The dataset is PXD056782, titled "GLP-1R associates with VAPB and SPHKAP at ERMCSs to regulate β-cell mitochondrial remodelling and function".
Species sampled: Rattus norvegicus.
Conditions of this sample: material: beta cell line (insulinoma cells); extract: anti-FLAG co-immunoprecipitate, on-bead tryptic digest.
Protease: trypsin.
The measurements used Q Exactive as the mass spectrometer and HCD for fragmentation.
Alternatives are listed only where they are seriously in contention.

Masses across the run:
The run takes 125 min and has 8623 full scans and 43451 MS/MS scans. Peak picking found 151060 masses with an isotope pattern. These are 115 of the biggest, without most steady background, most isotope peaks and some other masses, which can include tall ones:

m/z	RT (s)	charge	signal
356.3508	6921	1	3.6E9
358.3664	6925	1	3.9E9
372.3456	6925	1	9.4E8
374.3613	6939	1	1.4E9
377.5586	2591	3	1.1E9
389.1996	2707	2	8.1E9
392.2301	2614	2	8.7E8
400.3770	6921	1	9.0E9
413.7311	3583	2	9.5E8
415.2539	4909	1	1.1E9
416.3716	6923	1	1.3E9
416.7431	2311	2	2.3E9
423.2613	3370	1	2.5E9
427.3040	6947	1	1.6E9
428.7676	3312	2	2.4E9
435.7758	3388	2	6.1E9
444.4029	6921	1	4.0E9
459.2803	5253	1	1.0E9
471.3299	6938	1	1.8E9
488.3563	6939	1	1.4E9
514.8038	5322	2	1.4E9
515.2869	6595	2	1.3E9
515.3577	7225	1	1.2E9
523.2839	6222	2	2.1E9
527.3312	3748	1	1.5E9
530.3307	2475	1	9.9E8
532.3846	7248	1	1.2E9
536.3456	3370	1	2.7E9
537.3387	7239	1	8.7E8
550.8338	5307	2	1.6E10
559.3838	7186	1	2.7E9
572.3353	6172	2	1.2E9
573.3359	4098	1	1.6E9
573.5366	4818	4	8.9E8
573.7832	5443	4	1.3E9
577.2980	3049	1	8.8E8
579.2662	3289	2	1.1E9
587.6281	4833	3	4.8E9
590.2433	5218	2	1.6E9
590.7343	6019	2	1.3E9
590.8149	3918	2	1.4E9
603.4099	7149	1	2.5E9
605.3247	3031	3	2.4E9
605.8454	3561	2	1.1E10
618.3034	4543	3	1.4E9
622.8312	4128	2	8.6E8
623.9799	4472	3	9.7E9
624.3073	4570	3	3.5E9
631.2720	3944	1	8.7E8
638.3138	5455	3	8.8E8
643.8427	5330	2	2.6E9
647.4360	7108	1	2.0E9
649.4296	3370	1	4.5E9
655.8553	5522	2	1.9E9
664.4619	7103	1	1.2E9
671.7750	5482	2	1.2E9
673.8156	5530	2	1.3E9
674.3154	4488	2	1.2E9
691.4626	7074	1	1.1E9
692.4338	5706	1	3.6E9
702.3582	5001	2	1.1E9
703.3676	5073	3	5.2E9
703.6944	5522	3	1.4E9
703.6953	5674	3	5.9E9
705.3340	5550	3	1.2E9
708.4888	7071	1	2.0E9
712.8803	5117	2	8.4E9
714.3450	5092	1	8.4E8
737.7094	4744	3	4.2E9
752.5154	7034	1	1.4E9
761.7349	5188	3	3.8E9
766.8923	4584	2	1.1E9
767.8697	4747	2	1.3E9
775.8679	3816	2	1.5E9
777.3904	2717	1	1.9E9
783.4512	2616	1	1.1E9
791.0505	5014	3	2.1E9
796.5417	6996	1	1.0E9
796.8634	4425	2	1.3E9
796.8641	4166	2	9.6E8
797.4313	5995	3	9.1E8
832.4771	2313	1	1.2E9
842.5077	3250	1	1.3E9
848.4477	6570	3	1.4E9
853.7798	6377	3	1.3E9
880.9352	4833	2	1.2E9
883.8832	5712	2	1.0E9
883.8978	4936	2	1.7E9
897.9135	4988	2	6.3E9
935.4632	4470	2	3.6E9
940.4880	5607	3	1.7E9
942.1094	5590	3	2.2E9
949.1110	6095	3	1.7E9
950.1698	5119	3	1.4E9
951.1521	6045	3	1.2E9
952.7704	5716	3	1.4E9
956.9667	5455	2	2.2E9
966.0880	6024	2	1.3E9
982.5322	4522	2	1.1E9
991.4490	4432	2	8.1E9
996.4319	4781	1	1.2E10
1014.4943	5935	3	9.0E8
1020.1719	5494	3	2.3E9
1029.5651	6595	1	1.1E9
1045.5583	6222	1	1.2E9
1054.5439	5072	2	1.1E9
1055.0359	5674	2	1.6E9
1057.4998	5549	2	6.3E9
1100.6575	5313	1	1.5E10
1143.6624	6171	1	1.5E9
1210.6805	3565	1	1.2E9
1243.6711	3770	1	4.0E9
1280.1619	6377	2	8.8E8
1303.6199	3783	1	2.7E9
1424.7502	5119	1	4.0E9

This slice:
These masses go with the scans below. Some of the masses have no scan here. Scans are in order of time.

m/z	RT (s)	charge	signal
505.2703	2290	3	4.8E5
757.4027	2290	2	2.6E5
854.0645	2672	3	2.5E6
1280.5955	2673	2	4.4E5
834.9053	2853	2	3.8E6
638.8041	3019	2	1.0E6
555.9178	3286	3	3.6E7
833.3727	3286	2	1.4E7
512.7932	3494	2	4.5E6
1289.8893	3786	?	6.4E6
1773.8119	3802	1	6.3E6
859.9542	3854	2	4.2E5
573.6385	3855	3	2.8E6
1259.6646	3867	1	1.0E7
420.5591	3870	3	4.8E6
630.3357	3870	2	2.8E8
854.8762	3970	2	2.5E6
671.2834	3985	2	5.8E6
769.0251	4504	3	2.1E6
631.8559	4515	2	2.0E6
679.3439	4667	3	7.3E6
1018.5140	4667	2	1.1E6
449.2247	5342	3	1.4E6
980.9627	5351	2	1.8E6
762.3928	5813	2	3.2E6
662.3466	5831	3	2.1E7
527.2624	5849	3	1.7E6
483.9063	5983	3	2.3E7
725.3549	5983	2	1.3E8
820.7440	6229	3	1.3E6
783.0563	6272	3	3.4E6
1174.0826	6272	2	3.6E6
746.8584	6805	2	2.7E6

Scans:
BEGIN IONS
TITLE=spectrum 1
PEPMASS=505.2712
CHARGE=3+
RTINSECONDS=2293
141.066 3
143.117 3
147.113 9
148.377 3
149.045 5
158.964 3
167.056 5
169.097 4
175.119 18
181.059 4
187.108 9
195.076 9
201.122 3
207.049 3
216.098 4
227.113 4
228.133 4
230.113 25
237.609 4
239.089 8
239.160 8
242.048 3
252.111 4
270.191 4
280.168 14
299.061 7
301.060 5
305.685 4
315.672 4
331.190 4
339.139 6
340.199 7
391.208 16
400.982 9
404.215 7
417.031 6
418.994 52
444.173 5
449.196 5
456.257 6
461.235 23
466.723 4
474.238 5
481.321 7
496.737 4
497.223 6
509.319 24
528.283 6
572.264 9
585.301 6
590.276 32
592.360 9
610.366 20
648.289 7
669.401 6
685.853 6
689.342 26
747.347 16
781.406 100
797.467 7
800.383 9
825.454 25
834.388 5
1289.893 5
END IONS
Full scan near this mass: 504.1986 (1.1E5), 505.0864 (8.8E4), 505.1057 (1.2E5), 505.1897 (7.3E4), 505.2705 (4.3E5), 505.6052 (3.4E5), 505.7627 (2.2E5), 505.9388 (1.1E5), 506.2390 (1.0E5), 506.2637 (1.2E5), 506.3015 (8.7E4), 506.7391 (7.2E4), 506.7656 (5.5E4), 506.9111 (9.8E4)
Peptide candidates:
1) LRPAATSQVEGAGEK (0.99)
Annotation: 147.113 = y1; 404.215 = y4; 461.235 = y5; 590.276 = y6; 689.342 = y7; 270.191 = b2; 509.319 = b5; 610.366 = b6; 305.685 = b6 2+; 825.454 = b8; 572.264 = y6-H2O; 800.383 = y8-NH3; 175.119 = b3-H2O 2+; 592.360 = b6-H2O; 340.199 = b7-H2O 2+; 481.321 = a5

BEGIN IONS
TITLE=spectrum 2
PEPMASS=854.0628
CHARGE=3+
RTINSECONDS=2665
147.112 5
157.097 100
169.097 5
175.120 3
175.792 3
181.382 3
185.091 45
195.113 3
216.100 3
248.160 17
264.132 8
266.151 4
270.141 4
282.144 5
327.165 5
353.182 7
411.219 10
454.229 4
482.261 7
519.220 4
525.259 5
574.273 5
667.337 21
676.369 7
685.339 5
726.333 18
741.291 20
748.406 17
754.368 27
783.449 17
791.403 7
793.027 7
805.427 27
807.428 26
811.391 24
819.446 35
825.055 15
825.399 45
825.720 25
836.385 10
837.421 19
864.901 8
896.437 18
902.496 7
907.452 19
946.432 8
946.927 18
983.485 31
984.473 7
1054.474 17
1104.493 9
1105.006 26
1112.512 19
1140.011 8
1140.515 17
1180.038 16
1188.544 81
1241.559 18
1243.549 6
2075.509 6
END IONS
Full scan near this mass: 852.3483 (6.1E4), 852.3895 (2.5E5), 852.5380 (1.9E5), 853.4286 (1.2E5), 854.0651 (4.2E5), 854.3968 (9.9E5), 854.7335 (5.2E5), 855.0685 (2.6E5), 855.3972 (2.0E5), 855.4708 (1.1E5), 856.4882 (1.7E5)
Peptide candidates:
1) SPPATGSAYGSSQKEESAASGGAAYTK (0.99)
Annotation: 147.112 = y1; 248.160 = y2; 411.219 = y3; 482.261 = y4; 667.337 = y7; 754.368 = y8; 825.399 = y9; 896.437 = y10; 983.485 = y11; 1112.512 = y12; 1241.559 = y13; 685.339 = y14 2+; 836.385 = y17 2+; 864.901 = y18 2+; 946.432 = y19 2+; 1104.493 = y23 2+; 1140.011 = y24 2+; 1188.544 = y25 2+; 825.055 = y26 3+; 185.091 = b2; 282.144 = b3; 353.182 = b4; 454.229 = b5; 1180.038 = y25-NH3 2+; 264.132 = b3-H2O; 157.097 = a2; 169.097 = PA internal; 195.113 = PP internal; 266.151 = PPA internal; 270.141 = PAT internal; 327.165 = PATG internal; 1140.515 = y24 2+ isotope

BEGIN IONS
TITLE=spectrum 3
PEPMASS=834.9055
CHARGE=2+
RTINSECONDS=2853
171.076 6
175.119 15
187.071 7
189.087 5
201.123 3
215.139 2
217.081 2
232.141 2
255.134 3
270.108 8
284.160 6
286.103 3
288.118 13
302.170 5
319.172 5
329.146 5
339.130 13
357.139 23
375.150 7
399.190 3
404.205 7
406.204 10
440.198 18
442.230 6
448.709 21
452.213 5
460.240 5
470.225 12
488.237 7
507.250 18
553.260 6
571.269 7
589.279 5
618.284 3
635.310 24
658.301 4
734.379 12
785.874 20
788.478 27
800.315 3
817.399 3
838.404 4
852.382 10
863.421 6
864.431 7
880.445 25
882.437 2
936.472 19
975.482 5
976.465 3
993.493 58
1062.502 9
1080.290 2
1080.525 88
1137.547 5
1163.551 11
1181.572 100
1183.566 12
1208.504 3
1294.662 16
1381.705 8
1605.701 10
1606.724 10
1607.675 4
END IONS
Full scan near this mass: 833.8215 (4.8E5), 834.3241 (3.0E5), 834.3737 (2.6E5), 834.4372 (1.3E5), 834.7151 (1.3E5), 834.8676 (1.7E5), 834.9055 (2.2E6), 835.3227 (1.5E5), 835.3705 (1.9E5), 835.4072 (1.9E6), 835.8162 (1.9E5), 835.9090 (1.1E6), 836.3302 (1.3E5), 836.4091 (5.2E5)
Peptide candidates:
1) ADTSLTSGTTVQTSSGR (0.99)
Annotation: 175.119 = y1; 232.141 = y2; 319.172 = y3; 406.204 = y4; 507.250 = y5; 635.310 = y6; 734.379 = y7; 936.472 = y9; 993.493 = y10; 1080.525 = y11; 1181.572 = y12; 1294.662 = y13; 187.071 = b2; 288.118 = b3; 375.150 = b4; 488.237 = b5; 589.279 = b6; 618.284 = y6-NH3; 975.482 = y10-H2O; 976.465 = y10-NH3; 270.108 = b3-H2O; 357.139 = b4-H2O; 470.225 = b5-H2O; 571.269 = b6-H2O; 658.301 = b7-H2O; 460.240 = a5; 171.076 = TS-H2O internal; 189.087 = TS internal; 201.123 = SL internal; 215.139 = LT internal; 217.081 = DT internal; 284.160 = TSL-H2O internal; 302.170 = TSL internal

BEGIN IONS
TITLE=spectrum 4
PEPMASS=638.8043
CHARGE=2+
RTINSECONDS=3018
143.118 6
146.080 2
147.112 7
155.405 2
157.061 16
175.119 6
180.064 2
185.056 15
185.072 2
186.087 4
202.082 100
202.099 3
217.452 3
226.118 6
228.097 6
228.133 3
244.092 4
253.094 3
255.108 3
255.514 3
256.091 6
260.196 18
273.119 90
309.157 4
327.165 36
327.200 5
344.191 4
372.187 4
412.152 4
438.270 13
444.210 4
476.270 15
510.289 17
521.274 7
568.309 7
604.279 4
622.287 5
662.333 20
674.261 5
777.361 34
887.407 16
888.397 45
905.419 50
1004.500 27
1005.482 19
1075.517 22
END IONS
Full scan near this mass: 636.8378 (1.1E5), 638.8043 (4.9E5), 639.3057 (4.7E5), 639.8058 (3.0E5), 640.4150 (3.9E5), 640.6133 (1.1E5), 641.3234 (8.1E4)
Peptide candidates:
1) SNAVQDADSELK (0.99)
Annotation: 147.112 = y1; 260.196 = y2; 476.270 = y4; 662.333 = y6; 777.361 = y7; 905.419 = y8; 1075.517 = y10; 202.082 = b2; 273.119 = b3; 372.187 = b4; 887.407 = y8-H2O; 888.397 = y8-NH3; 444.210 = y8-H2O 2+; 185.056 = b2-NH3; 255.108 = b3-H2O; 256.091 = b3-NH3; 344.191 = a4; 186.087 = NA internal; 228.133 = VQ internal; 244.092 = QD internal

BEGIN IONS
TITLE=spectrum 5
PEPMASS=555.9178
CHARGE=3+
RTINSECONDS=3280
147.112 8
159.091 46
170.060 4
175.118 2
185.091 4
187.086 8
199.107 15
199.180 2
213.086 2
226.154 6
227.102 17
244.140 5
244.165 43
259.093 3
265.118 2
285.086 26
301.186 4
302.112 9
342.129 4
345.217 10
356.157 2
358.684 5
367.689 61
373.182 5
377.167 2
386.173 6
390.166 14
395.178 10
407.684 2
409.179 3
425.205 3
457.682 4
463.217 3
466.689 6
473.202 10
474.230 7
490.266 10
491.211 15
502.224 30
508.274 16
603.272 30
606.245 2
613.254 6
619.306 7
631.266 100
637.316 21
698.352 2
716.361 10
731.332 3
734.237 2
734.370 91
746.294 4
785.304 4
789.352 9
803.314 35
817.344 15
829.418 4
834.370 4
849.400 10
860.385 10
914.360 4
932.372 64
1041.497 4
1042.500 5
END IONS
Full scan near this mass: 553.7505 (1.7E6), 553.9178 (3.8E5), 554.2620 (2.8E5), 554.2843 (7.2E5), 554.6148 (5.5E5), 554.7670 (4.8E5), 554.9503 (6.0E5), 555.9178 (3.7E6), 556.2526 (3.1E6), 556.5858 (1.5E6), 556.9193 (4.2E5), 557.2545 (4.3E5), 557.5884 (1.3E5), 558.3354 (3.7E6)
Peptide candidates:
1) SREEEWDPEYTPK (0.99)
Annotation: 147.112 = y1; 244.165 = y2; 345.217 = y3; 508.274 = y4; 637.316 = y5; 734.370 = y6; 367.689 = y6 2+; 849.400 = y7; 425.205 = y7 2+; 244.140 = b2; 373.182 = b3; 502.224 = b4; 631.266 = b5; 817.344 = b6; 409.179 = b6 2+; 932.372 = b7; 466.689 = b7 2+; 226.154 = y2-H2O; 490.266 = y4-H2O; 619.306 = y5-H2O; 716.361 = y6-H2O; 358.684 = y6-H2O 2+; 356.157 = b3-NH3; 613.254 = b5-H2O; 914.360 = b7-H2O; 457.682 = b7-H2O 2+; 474.230 = a4; 603.272 = a5; 789.352 = a6; 185.091 = DP-CO internal; 199.107 = TP internal; 213.086 = DP internal; 227.102 = PE internal; 259.093 = EE internal; 265.118 = YT internal; 302.112 = WD internal; 342.129 = DPE internal; 390.166 = PEY internal; 491.211 = PEYT internal; 159.091 = Imm-W

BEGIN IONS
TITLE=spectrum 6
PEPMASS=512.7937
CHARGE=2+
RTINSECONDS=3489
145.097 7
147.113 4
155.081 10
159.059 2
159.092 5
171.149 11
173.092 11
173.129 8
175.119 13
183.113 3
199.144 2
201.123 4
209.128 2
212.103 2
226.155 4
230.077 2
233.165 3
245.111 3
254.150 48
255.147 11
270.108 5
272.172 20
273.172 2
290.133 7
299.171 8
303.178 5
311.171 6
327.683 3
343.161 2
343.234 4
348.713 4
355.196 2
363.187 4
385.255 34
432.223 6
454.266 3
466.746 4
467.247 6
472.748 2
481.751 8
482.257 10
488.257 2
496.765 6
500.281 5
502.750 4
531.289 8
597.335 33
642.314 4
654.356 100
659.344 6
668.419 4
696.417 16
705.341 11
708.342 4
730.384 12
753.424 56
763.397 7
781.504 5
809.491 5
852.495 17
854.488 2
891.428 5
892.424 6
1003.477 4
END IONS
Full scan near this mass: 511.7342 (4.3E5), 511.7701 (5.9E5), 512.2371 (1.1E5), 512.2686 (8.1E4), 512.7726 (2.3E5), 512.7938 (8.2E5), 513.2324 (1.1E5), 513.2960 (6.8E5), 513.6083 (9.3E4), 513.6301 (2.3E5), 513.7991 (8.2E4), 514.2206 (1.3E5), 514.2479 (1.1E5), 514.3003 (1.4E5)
Peptide candidates:
1) ATVVGPDIPR (0.99)
Annotation: 175.119 = y1; 272.172 = y2; 385.255 = y3; 500.281 = y4; 597.335 = y5; 299.171 = y5 2+; 654.356 = y6; 327.683 = y6 2+; 852.495 = y8; 173.092 = b2; 255.147 = y2-NH3; 155.081 = b2-H2O; 254.150 = b3-H2O; 145.097 = a2; 171.149 = VV-CO internal; 173.129 = TV-CO internal; 183.113 = TV-H2O internal; 199.144 = VV internal; 201.123 = TV internal; 270.108 = GPD internal

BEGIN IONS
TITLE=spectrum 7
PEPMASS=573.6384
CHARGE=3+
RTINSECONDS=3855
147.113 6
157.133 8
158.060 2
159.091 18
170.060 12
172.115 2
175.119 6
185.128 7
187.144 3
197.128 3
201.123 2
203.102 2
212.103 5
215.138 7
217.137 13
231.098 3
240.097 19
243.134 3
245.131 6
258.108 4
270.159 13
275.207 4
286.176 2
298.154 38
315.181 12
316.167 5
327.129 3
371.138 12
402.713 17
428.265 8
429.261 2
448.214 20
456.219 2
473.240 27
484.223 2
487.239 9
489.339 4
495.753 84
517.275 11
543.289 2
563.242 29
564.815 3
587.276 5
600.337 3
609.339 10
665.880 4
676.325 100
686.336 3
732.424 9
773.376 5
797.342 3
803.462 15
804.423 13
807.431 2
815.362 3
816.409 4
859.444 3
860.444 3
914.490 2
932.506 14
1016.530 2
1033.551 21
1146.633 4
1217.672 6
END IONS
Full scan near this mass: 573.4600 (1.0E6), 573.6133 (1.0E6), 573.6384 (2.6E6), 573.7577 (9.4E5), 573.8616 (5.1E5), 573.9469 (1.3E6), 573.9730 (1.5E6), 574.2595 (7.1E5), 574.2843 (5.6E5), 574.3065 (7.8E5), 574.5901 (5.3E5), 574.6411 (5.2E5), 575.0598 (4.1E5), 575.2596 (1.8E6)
Peptide candidates:
1) EQMIALTEANETLKK (0.99)
Annotation: 147.113 = y1; 275.207 = y2; 489.339 = y4; 732.424 = y6; 803.462 = y7; 932.506 = y8; 1033.551 = y9; 517.275 = y9 2+; 1146.633 = y10; 1217.672 = y11; 609.339 = y11 2+; 665.880 = y12 2+; 258.108 = b2; 914.490 = y8-H2O; 1016.530 = y9-NH3; 564.815 = y10-H2O 2+; 600.337 = y11-H2O 2+; 240.097 = b2-H2O; 371.138 = b3-H2O; 484.223 = b4-H2O; 286.176 = ALT internal; 316.167 = MIA internal

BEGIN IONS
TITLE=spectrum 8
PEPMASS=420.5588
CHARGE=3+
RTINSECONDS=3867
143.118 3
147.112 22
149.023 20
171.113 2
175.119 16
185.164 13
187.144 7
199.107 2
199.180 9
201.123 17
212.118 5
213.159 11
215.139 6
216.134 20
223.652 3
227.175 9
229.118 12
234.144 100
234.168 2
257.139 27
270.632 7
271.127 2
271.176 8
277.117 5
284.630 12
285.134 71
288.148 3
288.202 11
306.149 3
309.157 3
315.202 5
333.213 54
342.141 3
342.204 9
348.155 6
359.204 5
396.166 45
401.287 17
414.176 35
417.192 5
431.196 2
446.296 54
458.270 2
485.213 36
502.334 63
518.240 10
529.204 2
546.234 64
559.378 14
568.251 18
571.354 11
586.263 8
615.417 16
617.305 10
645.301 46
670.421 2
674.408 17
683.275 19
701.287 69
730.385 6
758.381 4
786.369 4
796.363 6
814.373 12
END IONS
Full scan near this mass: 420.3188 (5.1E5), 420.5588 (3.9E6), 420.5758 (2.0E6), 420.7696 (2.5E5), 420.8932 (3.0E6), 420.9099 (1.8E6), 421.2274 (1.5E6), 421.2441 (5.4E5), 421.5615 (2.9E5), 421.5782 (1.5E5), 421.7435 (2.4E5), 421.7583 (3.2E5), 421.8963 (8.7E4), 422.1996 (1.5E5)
Peptide candidates:
1) HFEATDILVSK (0.99)
Annotation: 147.112 = y1; 234.144 = y2; 333.213 = y3; 446.296 = y4; 223.652 = y4 2+; 559.378 = y5; 674.408 = y6; 285.134 = b2; 414.176 = b3; 485.213 = b4; 586.263 = b5; 701.287 = b6; 814.373 = b7; 216.134 = y2-H2O; 315.202 = y3-H2O; 215.139 = y4-NH3 2+; 396.166 = b3-H2O; 568.251 = b5-H2O; 284.630 = b5-H2O 2+; 683.275 = b6-H2O; 342.141 = b6-H2O 2+; 796.363 = b7-H2O; 257.139 = a2; 185.164 = LV-CO internal; 199.180 = IL-CO internal; 201.123 = DI-CO internal; 213.159 = LV internal; 227.175 = IL internal; 229.118 = DI internal; 277.117 = FE internal; 342.204 = DIL internal; 348.155 = FEA internal
Likely co-fragmented peptide: MREEVITLIR, charge 3, m/z 420.58; its peaks: 175.119 = y1; 288.148 = b2; 288.202 = y2; 401.287 = y3; 417.192 = b3; 502.334 = y4; 546.234 = b4; 615.417 = y5; 645.301 = b5; 758.381 = b6

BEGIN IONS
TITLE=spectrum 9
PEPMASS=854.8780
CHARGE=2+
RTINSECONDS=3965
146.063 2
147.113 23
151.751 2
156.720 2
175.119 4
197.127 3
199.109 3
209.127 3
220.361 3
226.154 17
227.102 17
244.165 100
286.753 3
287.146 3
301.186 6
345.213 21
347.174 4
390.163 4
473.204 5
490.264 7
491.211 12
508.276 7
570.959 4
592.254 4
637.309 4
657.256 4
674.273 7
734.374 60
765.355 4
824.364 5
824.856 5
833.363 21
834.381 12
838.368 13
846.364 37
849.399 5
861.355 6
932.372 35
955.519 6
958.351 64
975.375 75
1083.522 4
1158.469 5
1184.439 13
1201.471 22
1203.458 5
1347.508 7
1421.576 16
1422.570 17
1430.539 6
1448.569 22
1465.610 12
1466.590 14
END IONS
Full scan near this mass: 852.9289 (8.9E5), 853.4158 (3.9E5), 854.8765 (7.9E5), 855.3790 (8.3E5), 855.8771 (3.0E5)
Against scan 5, this peptide measures about 43.01 Da heavier. Recurring here: scan 5's y1, y2, y3, y4, y6 and y7. Moved by the same mass: scan 5's b2 to 287.146, b5 to 674.273, b7 to 975.375.
Peptide candidates:
1) [Carbamyl]-SREEEWDPEYTPK (0.70)
2) other (0.30)
Annotation: 147.113 = y1; 244.165 = y2; 345.213 = y3; 508.276 = y4; 734.374 = y6; 849.399 = y7; 287.146 = b2; 674.273 = b5; 975.375 = b7; 1201.471 = b9; 226.154 = y2-H2O; 490.264 = y4-H2O; 958.351 = b7-NH3; 1184.439 = b9-NH3; 1347.508 = b10-NH3; 1448.569 = b11-NH3; 846.364 = p-NH3 2+; 199.109 = TP internal; 227.102 = PE internal; 390.163 = PEY internal; 491.211 = PEYT internal

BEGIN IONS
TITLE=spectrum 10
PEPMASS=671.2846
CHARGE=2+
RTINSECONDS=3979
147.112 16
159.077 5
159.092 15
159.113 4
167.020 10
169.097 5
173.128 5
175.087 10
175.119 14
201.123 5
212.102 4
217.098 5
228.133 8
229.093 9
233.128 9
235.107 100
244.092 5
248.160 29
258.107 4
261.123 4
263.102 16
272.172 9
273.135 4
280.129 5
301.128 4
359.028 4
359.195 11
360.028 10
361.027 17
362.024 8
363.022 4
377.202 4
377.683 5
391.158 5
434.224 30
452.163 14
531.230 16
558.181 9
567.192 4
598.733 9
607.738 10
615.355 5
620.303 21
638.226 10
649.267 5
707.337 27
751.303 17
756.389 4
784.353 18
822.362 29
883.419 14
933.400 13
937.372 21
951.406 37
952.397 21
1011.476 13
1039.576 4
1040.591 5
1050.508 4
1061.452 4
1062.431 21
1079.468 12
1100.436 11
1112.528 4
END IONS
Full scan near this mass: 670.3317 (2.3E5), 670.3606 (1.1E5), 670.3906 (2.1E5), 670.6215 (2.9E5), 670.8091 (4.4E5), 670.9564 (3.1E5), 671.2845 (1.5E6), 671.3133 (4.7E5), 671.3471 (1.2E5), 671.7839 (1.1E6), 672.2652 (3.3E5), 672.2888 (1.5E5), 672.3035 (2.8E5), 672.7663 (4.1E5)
Peptide candidates:
1) DFQEDSWGETK (0.99)
Annotation: 147.112 = y1; 248.160 = y2; 377.202 = y3; 434.224 = y4; 620.303 = y5; 707.337 = y6; 822.362 = y7; 951.406 = y8; 1079.468 = y9; 263.102 = b2; 391.158 = b3; 359.195 = y3-H2O; 933.400 = y8-H2O; 1061.452 = y9-H2O; 1062.431 = y9-NH3; 531.230 = y9-H2O 2+; 235.107 = a2; 258.107 = QE internal; 159.092 = Imm-W

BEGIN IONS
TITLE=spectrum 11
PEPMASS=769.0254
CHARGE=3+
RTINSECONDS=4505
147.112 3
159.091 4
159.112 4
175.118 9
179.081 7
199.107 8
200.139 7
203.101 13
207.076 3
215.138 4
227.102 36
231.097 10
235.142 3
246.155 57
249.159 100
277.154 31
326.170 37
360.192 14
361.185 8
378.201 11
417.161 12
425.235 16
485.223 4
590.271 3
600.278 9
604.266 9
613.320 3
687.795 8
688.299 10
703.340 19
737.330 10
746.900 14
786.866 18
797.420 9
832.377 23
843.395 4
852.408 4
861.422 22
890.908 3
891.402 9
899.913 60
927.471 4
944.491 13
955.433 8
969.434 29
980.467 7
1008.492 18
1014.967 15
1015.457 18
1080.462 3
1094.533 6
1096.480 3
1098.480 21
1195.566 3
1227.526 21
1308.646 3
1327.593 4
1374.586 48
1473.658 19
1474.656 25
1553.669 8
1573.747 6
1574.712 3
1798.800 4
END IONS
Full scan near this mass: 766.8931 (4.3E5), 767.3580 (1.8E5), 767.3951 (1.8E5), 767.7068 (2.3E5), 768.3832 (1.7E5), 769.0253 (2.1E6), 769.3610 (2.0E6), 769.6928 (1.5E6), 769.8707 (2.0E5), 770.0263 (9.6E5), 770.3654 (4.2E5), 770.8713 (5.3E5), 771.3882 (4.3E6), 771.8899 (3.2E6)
Peptide candidates:
1) YITEPEVVFEEHEVNEDAR (0.99)
Annotation: 175.118 = y1; 246.155 = y2; 361.185 = y3; 604.266 = y5; 703.340 = y6; 832.377 = y7; 969.434 = y8; 485.223 = y8 2+; 1098.480 = y9; 1227.526 = y10; 1374.586 = y11; 687.795 = y11 2+; 1473.658 = y12; 737.330 = y12 2+; 786.866 = y13 2+; 1798.800 = y15; 899.913 = y15 2+; 1014.967 = y17 2+; 277.154 = b2; 378.201 = b3; 1080.462 = y9-H2O; 890.908 = y15-H2O 2+; 891.402 = y15-NH3 2+; 955.433 = y16-H2O 2+; 360.192 = b3-H2O; 249.159 = a2; 199.107 = EP-CO internal; 203.101 = TE-CO internal; 215.138 = IT internal; 227.102 = EP internal; 231.097 = TE internal; 326.170 = PEV internal; 425.235 = PEVV internal; 688.299 = y11 2+ isotope; 1474.656 = y12 isotope

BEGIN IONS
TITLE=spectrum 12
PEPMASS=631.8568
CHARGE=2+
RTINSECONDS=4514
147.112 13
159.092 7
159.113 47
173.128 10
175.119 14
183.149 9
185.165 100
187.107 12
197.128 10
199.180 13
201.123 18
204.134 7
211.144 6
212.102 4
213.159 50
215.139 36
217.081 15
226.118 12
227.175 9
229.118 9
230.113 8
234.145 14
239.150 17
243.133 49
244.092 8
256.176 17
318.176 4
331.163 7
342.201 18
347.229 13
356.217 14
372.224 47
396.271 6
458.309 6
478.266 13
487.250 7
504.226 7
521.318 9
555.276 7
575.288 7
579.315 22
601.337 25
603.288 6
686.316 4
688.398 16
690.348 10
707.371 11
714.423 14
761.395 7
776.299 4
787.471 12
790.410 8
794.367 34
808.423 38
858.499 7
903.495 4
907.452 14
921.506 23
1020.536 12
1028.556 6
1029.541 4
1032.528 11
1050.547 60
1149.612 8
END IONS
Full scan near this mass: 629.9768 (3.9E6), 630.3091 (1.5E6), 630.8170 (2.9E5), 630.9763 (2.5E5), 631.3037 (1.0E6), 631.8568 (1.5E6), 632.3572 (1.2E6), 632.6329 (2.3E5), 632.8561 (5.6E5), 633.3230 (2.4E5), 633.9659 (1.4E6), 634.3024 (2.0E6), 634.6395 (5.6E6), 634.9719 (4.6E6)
Peptide candidates:
1) LVELTQTMLSK (0.99)
Annotation: 147.112 = y1; 234.145 = y2; 347.229 = y3; 478.266 = y4; 579.315 = y5; 707.371 = y6; 808.423 = y7; 921.506 = y8; 1050.547 = y9; 1149.612 = y10; 213.159 = b2; 342.201 = b3; 690.348 = y6-NH3; 790.410 = y7-H2O; 903.495 = y8-H2O; 1032.528 = y9-H2O; 185.165 = a2; 331.163 = TQT internal

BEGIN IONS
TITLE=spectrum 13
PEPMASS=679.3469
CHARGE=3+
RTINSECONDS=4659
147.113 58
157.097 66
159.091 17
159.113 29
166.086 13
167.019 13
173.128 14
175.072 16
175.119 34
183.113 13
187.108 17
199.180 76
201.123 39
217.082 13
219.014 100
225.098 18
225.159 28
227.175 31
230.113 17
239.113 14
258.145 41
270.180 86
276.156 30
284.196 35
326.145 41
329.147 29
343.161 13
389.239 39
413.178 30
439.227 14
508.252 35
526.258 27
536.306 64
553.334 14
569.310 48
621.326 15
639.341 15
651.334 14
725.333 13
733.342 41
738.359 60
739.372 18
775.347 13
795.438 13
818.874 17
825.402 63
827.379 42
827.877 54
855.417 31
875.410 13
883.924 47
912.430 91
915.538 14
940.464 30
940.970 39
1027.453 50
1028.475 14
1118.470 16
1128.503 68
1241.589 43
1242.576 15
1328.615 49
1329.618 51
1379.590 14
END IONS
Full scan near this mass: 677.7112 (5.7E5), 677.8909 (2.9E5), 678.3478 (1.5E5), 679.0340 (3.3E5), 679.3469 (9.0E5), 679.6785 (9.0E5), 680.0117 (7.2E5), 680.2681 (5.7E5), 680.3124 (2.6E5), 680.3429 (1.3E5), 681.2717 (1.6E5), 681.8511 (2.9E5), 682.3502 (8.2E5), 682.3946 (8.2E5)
Peptide candidates:
1) GVIISTHSLTDSSSDFLEK (0.99)
Annotation: 147.113 = y1; 276.156 = y2; 389.239 = y3; 536.306 = y4; 651.334 = y5; 738.359 = y6; 825.402 = y7; 912.430 = y8; 1027.453 = y9; 1128.503 = y10; 1241.589 = y11; 1328.615 = y12; 733.342 = y13 2+; 827.379 = y15 2+; 883.924 = y16 2+; 940.464 = y17 2+; 157.097 = b2; 270.180 = b3; 795.438 = b8; 258.145 = y2-H2O; 775.347 = y14-NH3 2+; 818.874 = y15-NH3 2+; 875.410 = y16-NH3 2+; 553.334 = b6-H2O; 173.128 = IS-CO internal; 175.072 = SS internal; 183.113 = IS-H2O internal; 199.180 = II-CO internal; 201.123 = IS internal; 217.082 = TD internal; 225.098 = HS internal; 227.175 = II internal; 239.113 = TH internal; 326.145 = STH internal; 413.178 = STHS internal; 439.227 = ISTH internal; 827.877 = y15 2+ isotope; 940.970 = y17 2+ isotope; 1329.618 = y12 isotope

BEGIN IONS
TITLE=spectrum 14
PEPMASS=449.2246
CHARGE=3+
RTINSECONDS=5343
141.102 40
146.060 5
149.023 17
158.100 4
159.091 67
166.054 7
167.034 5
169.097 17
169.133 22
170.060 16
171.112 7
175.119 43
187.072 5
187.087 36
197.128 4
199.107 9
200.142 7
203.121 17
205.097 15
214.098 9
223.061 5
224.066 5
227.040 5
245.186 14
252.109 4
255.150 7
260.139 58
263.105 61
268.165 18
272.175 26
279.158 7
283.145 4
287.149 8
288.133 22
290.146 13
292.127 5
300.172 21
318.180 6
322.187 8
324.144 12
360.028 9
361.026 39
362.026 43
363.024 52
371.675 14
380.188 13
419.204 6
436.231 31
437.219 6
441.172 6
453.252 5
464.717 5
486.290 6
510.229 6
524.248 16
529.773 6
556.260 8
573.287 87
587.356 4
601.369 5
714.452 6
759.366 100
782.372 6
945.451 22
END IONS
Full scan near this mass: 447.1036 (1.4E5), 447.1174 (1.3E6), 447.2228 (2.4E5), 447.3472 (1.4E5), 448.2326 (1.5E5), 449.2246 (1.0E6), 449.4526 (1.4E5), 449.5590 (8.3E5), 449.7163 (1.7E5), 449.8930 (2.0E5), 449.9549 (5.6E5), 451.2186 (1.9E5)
Peptide candidates:
1) TWLWWHNFR (0.99)
Annotation: 175.119 = y1; 322.187 = y2; 436.231 = y3; 573.287 = y4; 287.149 = y4 2+; 759.366 = y5; 380.188 = y5 2+; 945.451 = y6; 529.773 = y7 2+; 288.133 = b2; 419.204 = y3-NH3; 556.260 = y4-NH3; 371.675 = y5-NH3 2+; 464.717 = y6-NH3 2+; 260.139 = a2; 252.109 = HN internal; 272.175 = WL-CO internal; 300.172 = WL internal; 324.144 = WH internal; 159.091 = Imm-W

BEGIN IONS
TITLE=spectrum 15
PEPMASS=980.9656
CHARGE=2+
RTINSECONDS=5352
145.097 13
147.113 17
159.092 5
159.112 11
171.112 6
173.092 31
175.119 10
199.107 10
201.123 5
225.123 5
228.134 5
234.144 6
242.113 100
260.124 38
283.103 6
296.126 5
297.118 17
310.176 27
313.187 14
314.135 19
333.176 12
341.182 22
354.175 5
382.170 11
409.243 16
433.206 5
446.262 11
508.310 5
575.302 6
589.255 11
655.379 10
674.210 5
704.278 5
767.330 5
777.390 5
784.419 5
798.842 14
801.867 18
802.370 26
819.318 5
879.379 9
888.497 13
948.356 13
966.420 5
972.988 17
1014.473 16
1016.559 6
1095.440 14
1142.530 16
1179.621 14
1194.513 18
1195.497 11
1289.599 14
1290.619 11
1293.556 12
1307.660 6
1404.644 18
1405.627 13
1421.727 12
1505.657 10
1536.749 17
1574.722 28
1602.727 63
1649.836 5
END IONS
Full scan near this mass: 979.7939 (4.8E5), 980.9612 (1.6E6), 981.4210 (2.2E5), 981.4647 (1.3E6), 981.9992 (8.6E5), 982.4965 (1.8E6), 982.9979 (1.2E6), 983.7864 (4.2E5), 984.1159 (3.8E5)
Peptide candidates:
1) TASVPTDFQDDEFVVYK (0.99)
Annotation: 147.113 = y1; 310.176 = y2; 409.243 = y3; 508.310 = y4; 655.379 = y5; 784.419 = y6; 1014.473 = y8; 1142.530 = y9; 1289.599 = y10; 1602.727 = y13; 801.867 = y13 2+; 173.092 = b2; 260.124 = b3; 242.113 = b3-H2O; 341.182 = b4-H2O; 145.097 = a2; 171.112 = PT-CO internal; 199.107 = PT internal; 314.135 = PTD internal; 589.255 = PTDFQ internal; 802.370 = y13 2+ isotope

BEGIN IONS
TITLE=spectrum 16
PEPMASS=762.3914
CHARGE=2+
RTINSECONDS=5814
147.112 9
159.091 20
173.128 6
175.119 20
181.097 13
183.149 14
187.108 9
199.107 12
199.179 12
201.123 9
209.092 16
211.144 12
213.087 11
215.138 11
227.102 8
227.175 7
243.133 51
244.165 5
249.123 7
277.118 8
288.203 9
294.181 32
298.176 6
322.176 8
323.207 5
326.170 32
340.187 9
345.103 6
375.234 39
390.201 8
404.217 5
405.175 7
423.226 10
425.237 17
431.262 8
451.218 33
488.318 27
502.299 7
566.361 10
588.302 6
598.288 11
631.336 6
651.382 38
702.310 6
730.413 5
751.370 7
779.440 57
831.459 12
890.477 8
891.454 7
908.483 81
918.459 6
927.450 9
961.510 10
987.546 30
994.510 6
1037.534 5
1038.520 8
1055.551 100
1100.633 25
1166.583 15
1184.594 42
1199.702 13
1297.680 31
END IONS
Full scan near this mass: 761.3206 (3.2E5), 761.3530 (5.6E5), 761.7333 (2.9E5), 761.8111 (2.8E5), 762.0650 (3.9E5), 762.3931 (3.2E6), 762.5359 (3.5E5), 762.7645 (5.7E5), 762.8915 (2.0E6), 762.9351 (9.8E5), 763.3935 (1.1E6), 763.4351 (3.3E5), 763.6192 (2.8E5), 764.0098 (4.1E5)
Peptide candidates:
1) EPLEFEQYLSLR (0.99)
Annotation: 175.119 = y1; 288.203 = y2; 375.234 = y3; 488.318 = y4; 651.382 = y5; 779.440 = y6; 908.483 = y7; 1055.551 = y8; 1184.594 = y9; 1297.680 = y10; 227.102 = b2; 340.187 = b3; 890.477 = y7-H2O; 891.454 = y7-NH3; 1037.534 = y8-H2O; 1038.520 = y8-NH3; 1166.583 = y9-H2O; 209.092 = b2-H2O; 322.176 = b3-H2O; 451.218 = b4-H2O; 598.288 = b5-H2O; 199.107 = a2; 173.128 = LS-CO internal; 183.149 = PL-CO internal; 201.123 = LS internal; 211.144 = PL internal; 215.138 = LE-CO internal; 243.133 = LE internal; 249.123 = EF-CO internal; 277.118 = EF internal; 390.201 = LEF internal; 405.175 = FEQ internal

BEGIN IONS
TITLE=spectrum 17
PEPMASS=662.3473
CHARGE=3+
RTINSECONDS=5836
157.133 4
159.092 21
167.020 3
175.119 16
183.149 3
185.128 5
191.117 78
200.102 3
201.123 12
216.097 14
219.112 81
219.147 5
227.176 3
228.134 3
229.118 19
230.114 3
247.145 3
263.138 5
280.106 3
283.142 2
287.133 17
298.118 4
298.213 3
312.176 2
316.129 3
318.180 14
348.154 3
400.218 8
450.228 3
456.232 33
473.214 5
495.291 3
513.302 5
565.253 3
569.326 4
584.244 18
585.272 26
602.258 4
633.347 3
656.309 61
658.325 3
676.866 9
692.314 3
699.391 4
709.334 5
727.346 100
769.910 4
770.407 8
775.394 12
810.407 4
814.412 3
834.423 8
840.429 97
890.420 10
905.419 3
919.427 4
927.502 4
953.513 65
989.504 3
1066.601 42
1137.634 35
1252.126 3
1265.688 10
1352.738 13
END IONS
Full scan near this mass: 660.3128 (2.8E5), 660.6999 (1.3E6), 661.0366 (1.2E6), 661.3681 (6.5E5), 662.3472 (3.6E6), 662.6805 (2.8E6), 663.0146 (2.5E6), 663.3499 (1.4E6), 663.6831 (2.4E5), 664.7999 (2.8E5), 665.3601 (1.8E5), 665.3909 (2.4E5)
Peptide candidates:
1) AFVEWSQALLLAAEGSHR (0.99)
Annotation: 175.119 = y1; 312.176 = y2; 456.232 = y4; 585.272 = y5; 656.309 = y6; 727.346 = y7; 840.429 = y8; 953.513 = y9; 1066.601 = y10; 1137.634 = y11; 569.326 = y11 2+; 1265.688 = y12; 633.347 = y12 2+; 1352.738 = y13; 676.866 = y13 2+; 769.910 = y14 2+; 834.423 = y15 2+; 219.112 = b2; 318.180 = b3; 919.427 = b8; 709.334 = y7-H2O; 191.117 = a2; 157.133 = AL-CO internal; 185.128 = AL internal; 200.102 = QA internal; 201.123 = VE-CO internal; 216.097 = SQ internal; 219.147 = FV-CO internal; 227.176 = LL internal; 229.118 = VE internal; 247.145 = FV internal; 287.133 = SQA internal; 298.118 = EW-H2O internal; 298.213 = ALL internal; 316.129 = EW internal; 400.218 = SQAL internal; 473.214 = WSQA internal; 159.092 = Imm-W

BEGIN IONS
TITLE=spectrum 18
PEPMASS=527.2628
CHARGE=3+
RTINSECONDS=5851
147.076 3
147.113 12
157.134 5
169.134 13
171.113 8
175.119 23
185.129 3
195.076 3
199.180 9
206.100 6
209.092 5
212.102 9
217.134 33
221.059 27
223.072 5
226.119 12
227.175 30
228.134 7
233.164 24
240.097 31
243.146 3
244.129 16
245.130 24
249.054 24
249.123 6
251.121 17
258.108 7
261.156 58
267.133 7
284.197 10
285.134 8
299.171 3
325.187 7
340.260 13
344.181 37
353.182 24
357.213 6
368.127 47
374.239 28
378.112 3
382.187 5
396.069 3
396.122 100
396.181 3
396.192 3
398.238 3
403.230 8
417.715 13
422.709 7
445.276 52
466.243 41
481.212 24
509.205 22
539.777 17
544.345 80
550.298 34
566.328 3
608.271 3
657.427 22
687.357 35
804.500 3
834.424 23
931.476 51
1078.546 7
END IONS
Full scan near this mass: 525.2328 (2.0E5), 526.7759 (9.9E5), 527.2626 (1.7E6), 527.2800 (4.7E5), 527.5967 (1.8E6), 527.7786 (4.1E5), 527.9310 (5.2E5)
Peptide candidates:
1) EQLMFPFHFLDR (0.99)
Annotation: 175.119 = y1; 403.230 = y3; 550.298 = y4; 687.357 = y5; 344.181 = y5 2+; 834.424 = y6; 417.715 = y6 2+; 931.476 = y7; 466.243 = y7 2+; 1078.546 = y8; 539.777 = y8 2+; 258.108 = b2; 240.097 = b2-H2O; 353.182 = b3-H2O; 382.187 = PFH internal

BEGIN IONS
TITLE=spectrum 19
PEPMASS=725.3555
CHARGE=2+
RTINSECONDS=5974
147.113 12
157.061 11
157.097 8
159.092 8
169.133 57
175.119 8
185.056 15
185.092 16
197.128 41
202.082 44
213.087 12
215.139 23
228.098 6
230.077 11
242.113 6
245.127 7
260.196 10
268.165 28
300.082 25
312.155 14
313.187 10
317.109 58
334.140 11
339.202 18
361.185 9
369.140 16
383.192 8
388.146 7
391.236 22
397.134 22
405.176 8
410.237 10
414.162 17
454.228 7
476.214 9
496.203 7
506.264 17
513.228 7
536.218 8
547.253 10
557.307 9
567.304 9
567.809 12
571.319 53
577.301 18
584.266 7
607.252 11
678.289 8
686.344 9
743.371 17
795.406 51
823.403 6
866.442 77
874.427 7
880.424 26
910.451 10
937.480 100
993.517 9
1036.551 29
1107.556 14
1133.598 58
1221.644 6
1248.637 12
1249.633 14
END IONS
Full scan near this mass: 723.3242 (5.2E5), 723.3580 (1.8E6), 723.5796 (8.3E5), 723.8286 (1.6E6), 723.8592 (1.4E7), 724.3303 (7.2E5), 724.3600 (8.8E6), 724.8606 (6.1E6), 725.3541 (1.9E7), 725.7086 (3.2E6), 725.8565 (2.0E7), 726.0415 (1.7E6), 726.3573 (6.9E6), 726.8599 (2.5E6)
Peptide candidates:
1) SNDPVAAAFADMLK (0.99)
Annotation: 147.113 = y1; 260.196 = y2; 391.236 = y3; 506.264 = y4; 577.301 = y5; 795.406 = y7; 866.442 = y8; 937.480 = y9; 1036.551 = y10; 1133.598 = y11; 567.304 = y11 2+; 1248.637 = y12; 202.082 = b2; 317.109 = b3; 414.162 = b4; 513.228 = b5; 584.266 = b6; 185.056 = b2-NH3; 300.082 = b3-NH3; 397.134 = b4-NH3; 496.203 = b5-NH3; 169.133 = PV-CO internal; 185.092 = DP-CO internal; 197.128 = PV internal; 213.087 = DP internal; 230.077 = ND internal; 268.165 = PVA internal; 312.155 = DPV internal; 313.187 = VAAA internal; 334.140 = FAD internal; 339.202 = PVAA internal; 361.185 = AAAF internal; 383.192 = DPVA internal; 405.176 = AFAD internal; 410.237 = PVAAA internal; 557.307 = PVAAAF internal; 567.809 = y11 2+ isotope; 1249.633 = y12 isotope

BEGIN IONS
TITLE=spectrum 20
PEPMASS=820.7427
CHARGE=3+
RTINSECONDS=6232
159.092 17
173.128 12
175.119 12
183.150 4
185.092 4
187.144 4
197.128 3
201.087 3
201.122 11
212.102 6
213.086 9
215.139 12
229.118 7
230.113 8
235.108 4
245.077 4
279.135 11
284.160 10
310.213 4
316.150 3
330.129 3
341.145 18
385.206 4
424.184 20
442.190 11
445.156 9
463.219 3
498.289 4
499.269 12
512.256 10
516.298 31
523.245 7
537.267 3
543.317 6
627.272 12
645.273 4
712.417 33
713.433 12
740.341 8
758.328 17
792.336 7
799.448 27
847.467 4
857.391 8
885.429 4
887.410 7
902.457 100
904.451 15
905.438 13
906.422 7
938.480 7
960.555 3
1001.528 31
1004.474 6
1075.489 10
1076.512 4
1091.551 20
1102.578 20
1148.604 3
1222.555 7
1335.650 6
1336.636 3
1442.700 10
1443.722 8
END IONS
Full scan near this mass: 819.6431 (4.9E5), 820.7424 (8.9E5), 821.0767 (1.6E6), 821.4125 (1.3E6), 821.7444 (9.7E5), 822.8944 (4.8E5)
Peptide candidates:
1) FSLDEEAILPDQTVCSPVPMLR (0.99)
Annotation: 175.119 = y1; 516.298 = y4; 712.417 = y6; 799.448 = y7; 902.457 = y8; 1001.528 = y9; 1102.578 = y10; 1442.700 = y13; 235.108 = b2; 463.219 = b4; 792.336 = b7; 498.289 = y4-H2O; 499.269 = y4-NH3; 885.429 = y8-NH3; 887.410 = b8-H2O; 173.128 = SL-CO internal; 185.092 = SP internal; 197.128 = PV internal; 201.087 = EA internal; 201.122 = SL internal; 212.102 = QT-H2O internal; 213.086 = PD internal; 229.118 = LD internal; 230.113 = QT internal; 245.077 = DE internal; 284.160 = SPV internal; 316.150 = SLD internal; 330.129 = EEA internal; 341.145 = PDQ internal; 442.190 = PDQT internal; 445.156 = DEEA internal

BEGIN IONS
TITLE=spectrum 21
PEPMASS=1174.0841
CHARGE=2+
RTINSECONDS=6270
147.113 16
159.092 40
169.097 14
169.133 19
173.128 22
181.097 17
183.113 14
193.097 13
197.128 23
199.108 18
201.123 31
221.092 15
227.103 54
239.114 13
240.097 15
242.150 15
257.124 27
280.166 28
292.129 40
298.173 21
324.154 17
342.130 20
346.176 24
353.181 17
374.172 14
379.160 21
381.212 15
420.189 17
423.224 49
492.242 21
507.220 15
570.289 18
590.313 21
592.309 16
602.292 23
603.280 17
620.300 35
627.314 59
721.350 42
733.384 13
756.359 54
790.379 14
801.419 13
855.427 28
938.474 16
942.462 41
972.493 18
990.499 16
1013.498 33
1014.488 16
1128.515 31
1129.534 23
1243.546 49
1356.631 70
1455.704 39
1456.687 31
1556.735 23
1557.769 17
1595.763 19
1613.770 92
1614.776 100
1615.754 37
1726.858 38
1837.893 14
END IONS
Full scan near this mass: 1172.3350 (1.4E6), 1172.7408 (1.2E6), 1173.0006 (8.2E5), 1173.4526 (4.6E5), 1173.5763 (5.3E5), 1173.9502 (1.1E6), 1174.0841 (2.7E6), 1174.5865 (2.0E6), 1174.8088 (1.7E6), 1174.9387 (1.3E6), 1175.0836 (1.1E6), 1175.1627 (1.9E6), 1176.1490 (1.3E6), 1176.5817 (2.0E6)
Peptide candidates:
1) ISYQQLGTVLDDASVEGFFEK picked at isotope +1 (0.99)
Annotation: 147.113 = y1; 423.224 = y3; 570.289 = y4; 627.314 = y5; 756.359 = y6; 855.427 = y7; 942.462 = y8; 1013.498 = y9; 1128.515 = y10; 1243.546 = y11; 1356.631 = y12; 1455.704 = y13; 1556.735 = y14; 1613.770 = y15; 1726.858 = y16; 201.123 = b2; 492.242 = b4; 620.300 = b5; 733.384 = b6; 1595.763 = y15-H2O; 1837.893 = y17-NH3; 183.113 = b2-H2O; 346.176 = b3-H2O; 602.292 = b5-H2O; 603.280 = b5-NH3; 173.128 = a2; 592.309 = a5; 242.150 = QL internal; 257.124 = QQ internal; 292.129 = YQ internal; 379.160 = SYQ internal; 420.189 = YQQ internal; 507.220 = SYQQ internal; 1614.776 = y15 isotope

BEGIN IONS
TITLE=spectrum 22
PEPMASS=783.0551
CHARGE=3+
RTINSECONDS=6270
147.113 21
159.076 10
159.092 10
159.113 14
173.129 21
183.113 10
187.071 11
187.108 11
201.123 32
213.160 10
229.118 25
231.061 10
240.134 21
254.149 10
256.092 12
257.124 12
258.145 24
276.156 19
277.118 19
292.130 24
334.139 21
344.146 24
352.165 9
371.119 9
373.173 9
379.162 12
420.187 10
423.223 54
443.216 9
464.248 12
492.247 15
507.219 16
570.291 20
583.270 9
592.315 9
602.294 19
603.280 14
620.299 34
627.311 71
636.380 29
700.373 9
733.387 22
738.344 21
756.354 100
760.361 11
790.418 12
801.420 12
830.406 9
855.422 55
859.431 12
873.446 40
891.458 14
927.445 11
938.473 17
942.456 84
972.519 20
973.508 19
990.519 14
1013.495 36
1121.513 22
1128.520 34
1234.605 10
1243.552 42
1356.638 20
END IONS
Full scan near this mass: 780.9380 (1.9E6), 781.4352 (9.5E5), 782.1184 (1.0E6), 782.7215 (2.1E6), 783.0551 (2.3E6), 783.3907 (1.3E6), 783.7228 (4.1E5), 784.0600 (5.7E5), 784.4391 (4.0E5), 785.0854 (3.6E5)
Peptide candidates:
1) ISYQQLGTVLDDASVEGFFEK picked at isotope +1 (0.99)
Annotation: 147.113 = y1; 276.156 = y2; 423.223 = y3; 570.291 = y4; 627.311 = y5; 756.354 = y6; 855.422 = y7; 942.456 = y8; 1013.495 = y9; 1128.520 = y10; 1243.552 = y11; 1356.638 = y12; 201.123 = b2; 492.247 = b4; 620.299 = b5; 733.387 = b6; 790.418 = b7; 891.458 = b8; 990.519 = b9; 258.145 = y2-H2O; 738.344 = y6-H2O; 183.113 = b2-H2O; 602.294 = b5-H2O; 603.280 = b5-NH3; 873.446 = b8-H2O; 972.519 = b9-H2O; 973.508 = b9-NH3; 173.129 = a2; 464.248 = a4; 159.076 = GT internal; 159.113 = SV-CO internal; 187.071 = DA internal; 187.108 = SV internal; 213.160 = VL internal; 229.118 = LD internal; 231.061 = DD internal; 257.124 = QQ internal; 277.118 = FE internal; 292.130 = YQ internal; 334.139 = EGF internal; 344.146 = LDD internal; 352.165 = GFF internal; 373.173 = DASV internal; 379.162 = SYQ internal; 420.187 = YQQ internal; 443.216 = VLDD internal; 507.219 = SYQQ internal

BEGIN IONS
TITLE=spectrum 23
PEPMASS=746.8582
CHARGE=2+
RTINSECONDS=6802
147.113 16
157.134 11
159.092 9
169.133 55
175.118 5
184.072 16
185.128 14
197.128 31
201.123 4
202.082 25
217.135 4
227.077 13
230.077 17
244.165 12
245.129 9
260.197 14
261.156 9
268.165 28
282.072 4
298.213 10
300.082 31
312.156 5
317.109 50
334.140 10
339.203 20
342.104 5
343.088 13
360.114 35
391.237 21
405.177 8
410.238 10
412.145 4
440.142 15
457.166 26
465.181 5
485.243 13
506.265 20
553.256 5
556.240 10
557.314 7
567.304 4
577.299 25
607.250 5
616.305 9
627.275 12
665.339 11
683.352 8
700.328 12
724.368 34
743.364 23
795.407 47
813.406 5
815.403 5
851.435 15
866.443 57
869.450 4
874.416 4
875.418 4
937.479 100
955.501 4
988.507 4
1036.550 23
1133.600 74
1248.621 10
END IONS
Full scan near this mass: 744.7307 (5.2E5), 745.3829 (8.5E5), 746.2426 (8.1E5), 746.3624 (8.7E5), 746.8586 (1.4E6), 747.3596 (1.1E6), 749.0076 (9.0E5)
Compared with scan 19, this peptide measures about 43.01 Da heavier. Shared peaks include scan 19's y5, y7, y8, y9, y10, y11, y11 2+ and y12. Shifted by that mass: scan 19's b3 to 360.114, b4 to 457.166, b5 to 556.240, b6 to 627.275.
Peptide candidates:
1) [Carbamyl]-SNDPVAAAFADMLK (0.80)
2) other (0.20)
Annotation: 147.113 = y1; 260.197 = y2; 391.237 = y3; 506.265 = y4; 577.299 = y5; 724.368 = y6; 795.407 = y7; 866.443 = y8; 937.479 = y9; 1036.550 = y10; 1133.600 = y11; 567.304 = y11 2+; 1248.621 = y12; 360.114 = b3; 457.166 = b4; 556.240 = b5; 627.275 = b6; 616.305 = y12-NH3 2+; 227.077 = b2-H2O; 342.104 = b3-H2O; 343.088 = b3-NH3; 440.142 = b4-NH3; 169.133 = PV-CO internal; 197.128 = PV internal; 202.082 = ND-CO internal; 217.135 = ML-CO internal; 230.077 = ND internal; 245.129 = ML internal; 268.165 = PVA internal; 312.156 = DPV internal; 334.140 = FAD internal; 339.203 = PVAA internal; 405.177 = AFAD internal; 410.238 = PVAAA internal; 465.181 = FADM internal

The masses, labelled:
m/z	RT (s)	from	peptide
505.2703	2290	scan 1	LRPAATSQVEGAGEK
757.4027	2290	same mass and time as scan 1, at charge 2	LRPAATSQVEGAGEK
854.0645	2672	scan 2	SPPATGSAYGSSQKEESAASGGAAYTK
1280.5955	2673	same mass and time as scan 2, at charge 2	SPPATGSAYGSSQKEESAASGGAAYTK
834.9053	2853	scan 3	ADTSLTSGTTVQTSSGR
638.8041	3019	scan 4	SNAVQDADSELK
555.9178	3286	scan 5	SREEEWDPEYTPK
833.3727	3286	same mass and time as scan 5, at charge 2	SREEEWDPEYTPK
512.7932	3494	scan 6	ATVVGPDIPR
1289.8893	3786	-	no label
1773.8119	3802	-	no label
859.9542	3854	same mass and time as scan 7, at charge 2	EQMIALTEANETLKK
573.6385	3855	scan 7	EQMIALTEANETLKK
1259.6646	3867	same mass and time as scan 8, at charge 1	HFEATDILVSK
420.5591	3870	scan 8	HFEATDILVSK
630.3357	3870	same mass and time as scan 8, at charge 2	HFEATDILVSK
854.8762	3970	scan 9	[Carbamyl]-SREEEWDPEYTPK (uncertain)
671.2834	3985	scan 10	DFQEDSWGETK
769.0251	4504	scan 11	YITEPEVVFEEHEVNEDAR
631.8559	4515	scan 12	LVELTQTMLSK
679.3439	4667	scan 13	GVIISTHSLTDSSSDFLEK
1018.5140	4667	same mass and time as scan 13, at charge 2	GVIISTHSLTDSSSDFLEK
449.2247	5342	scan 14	TWLWWHNFR
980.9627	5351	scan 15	TASVPTDFQDDEFVVYK
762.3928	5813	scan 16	EPLEFEQYLSLR
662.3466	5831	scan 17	AFVEWSQALLLAAEGSHR
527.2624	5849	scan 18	EQLMFPFHFLDR
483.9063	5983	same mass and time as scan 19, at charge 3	SNDPVAAAFADMLK
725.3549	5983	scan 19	SNDPVAAAFADMLK
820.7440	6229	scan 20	FSLDEEAILPDQTVCSPVPMLR
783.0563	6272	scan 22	ISYQQLGTVLDDASVEGFFEK picked at isotope +1
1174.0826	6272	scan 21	ISYQQLGTVLDDASVEGFFEK picked at isotope +1
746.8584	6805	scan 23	[Carbamyl]-SNDPVAAAFADMLK (uncertain)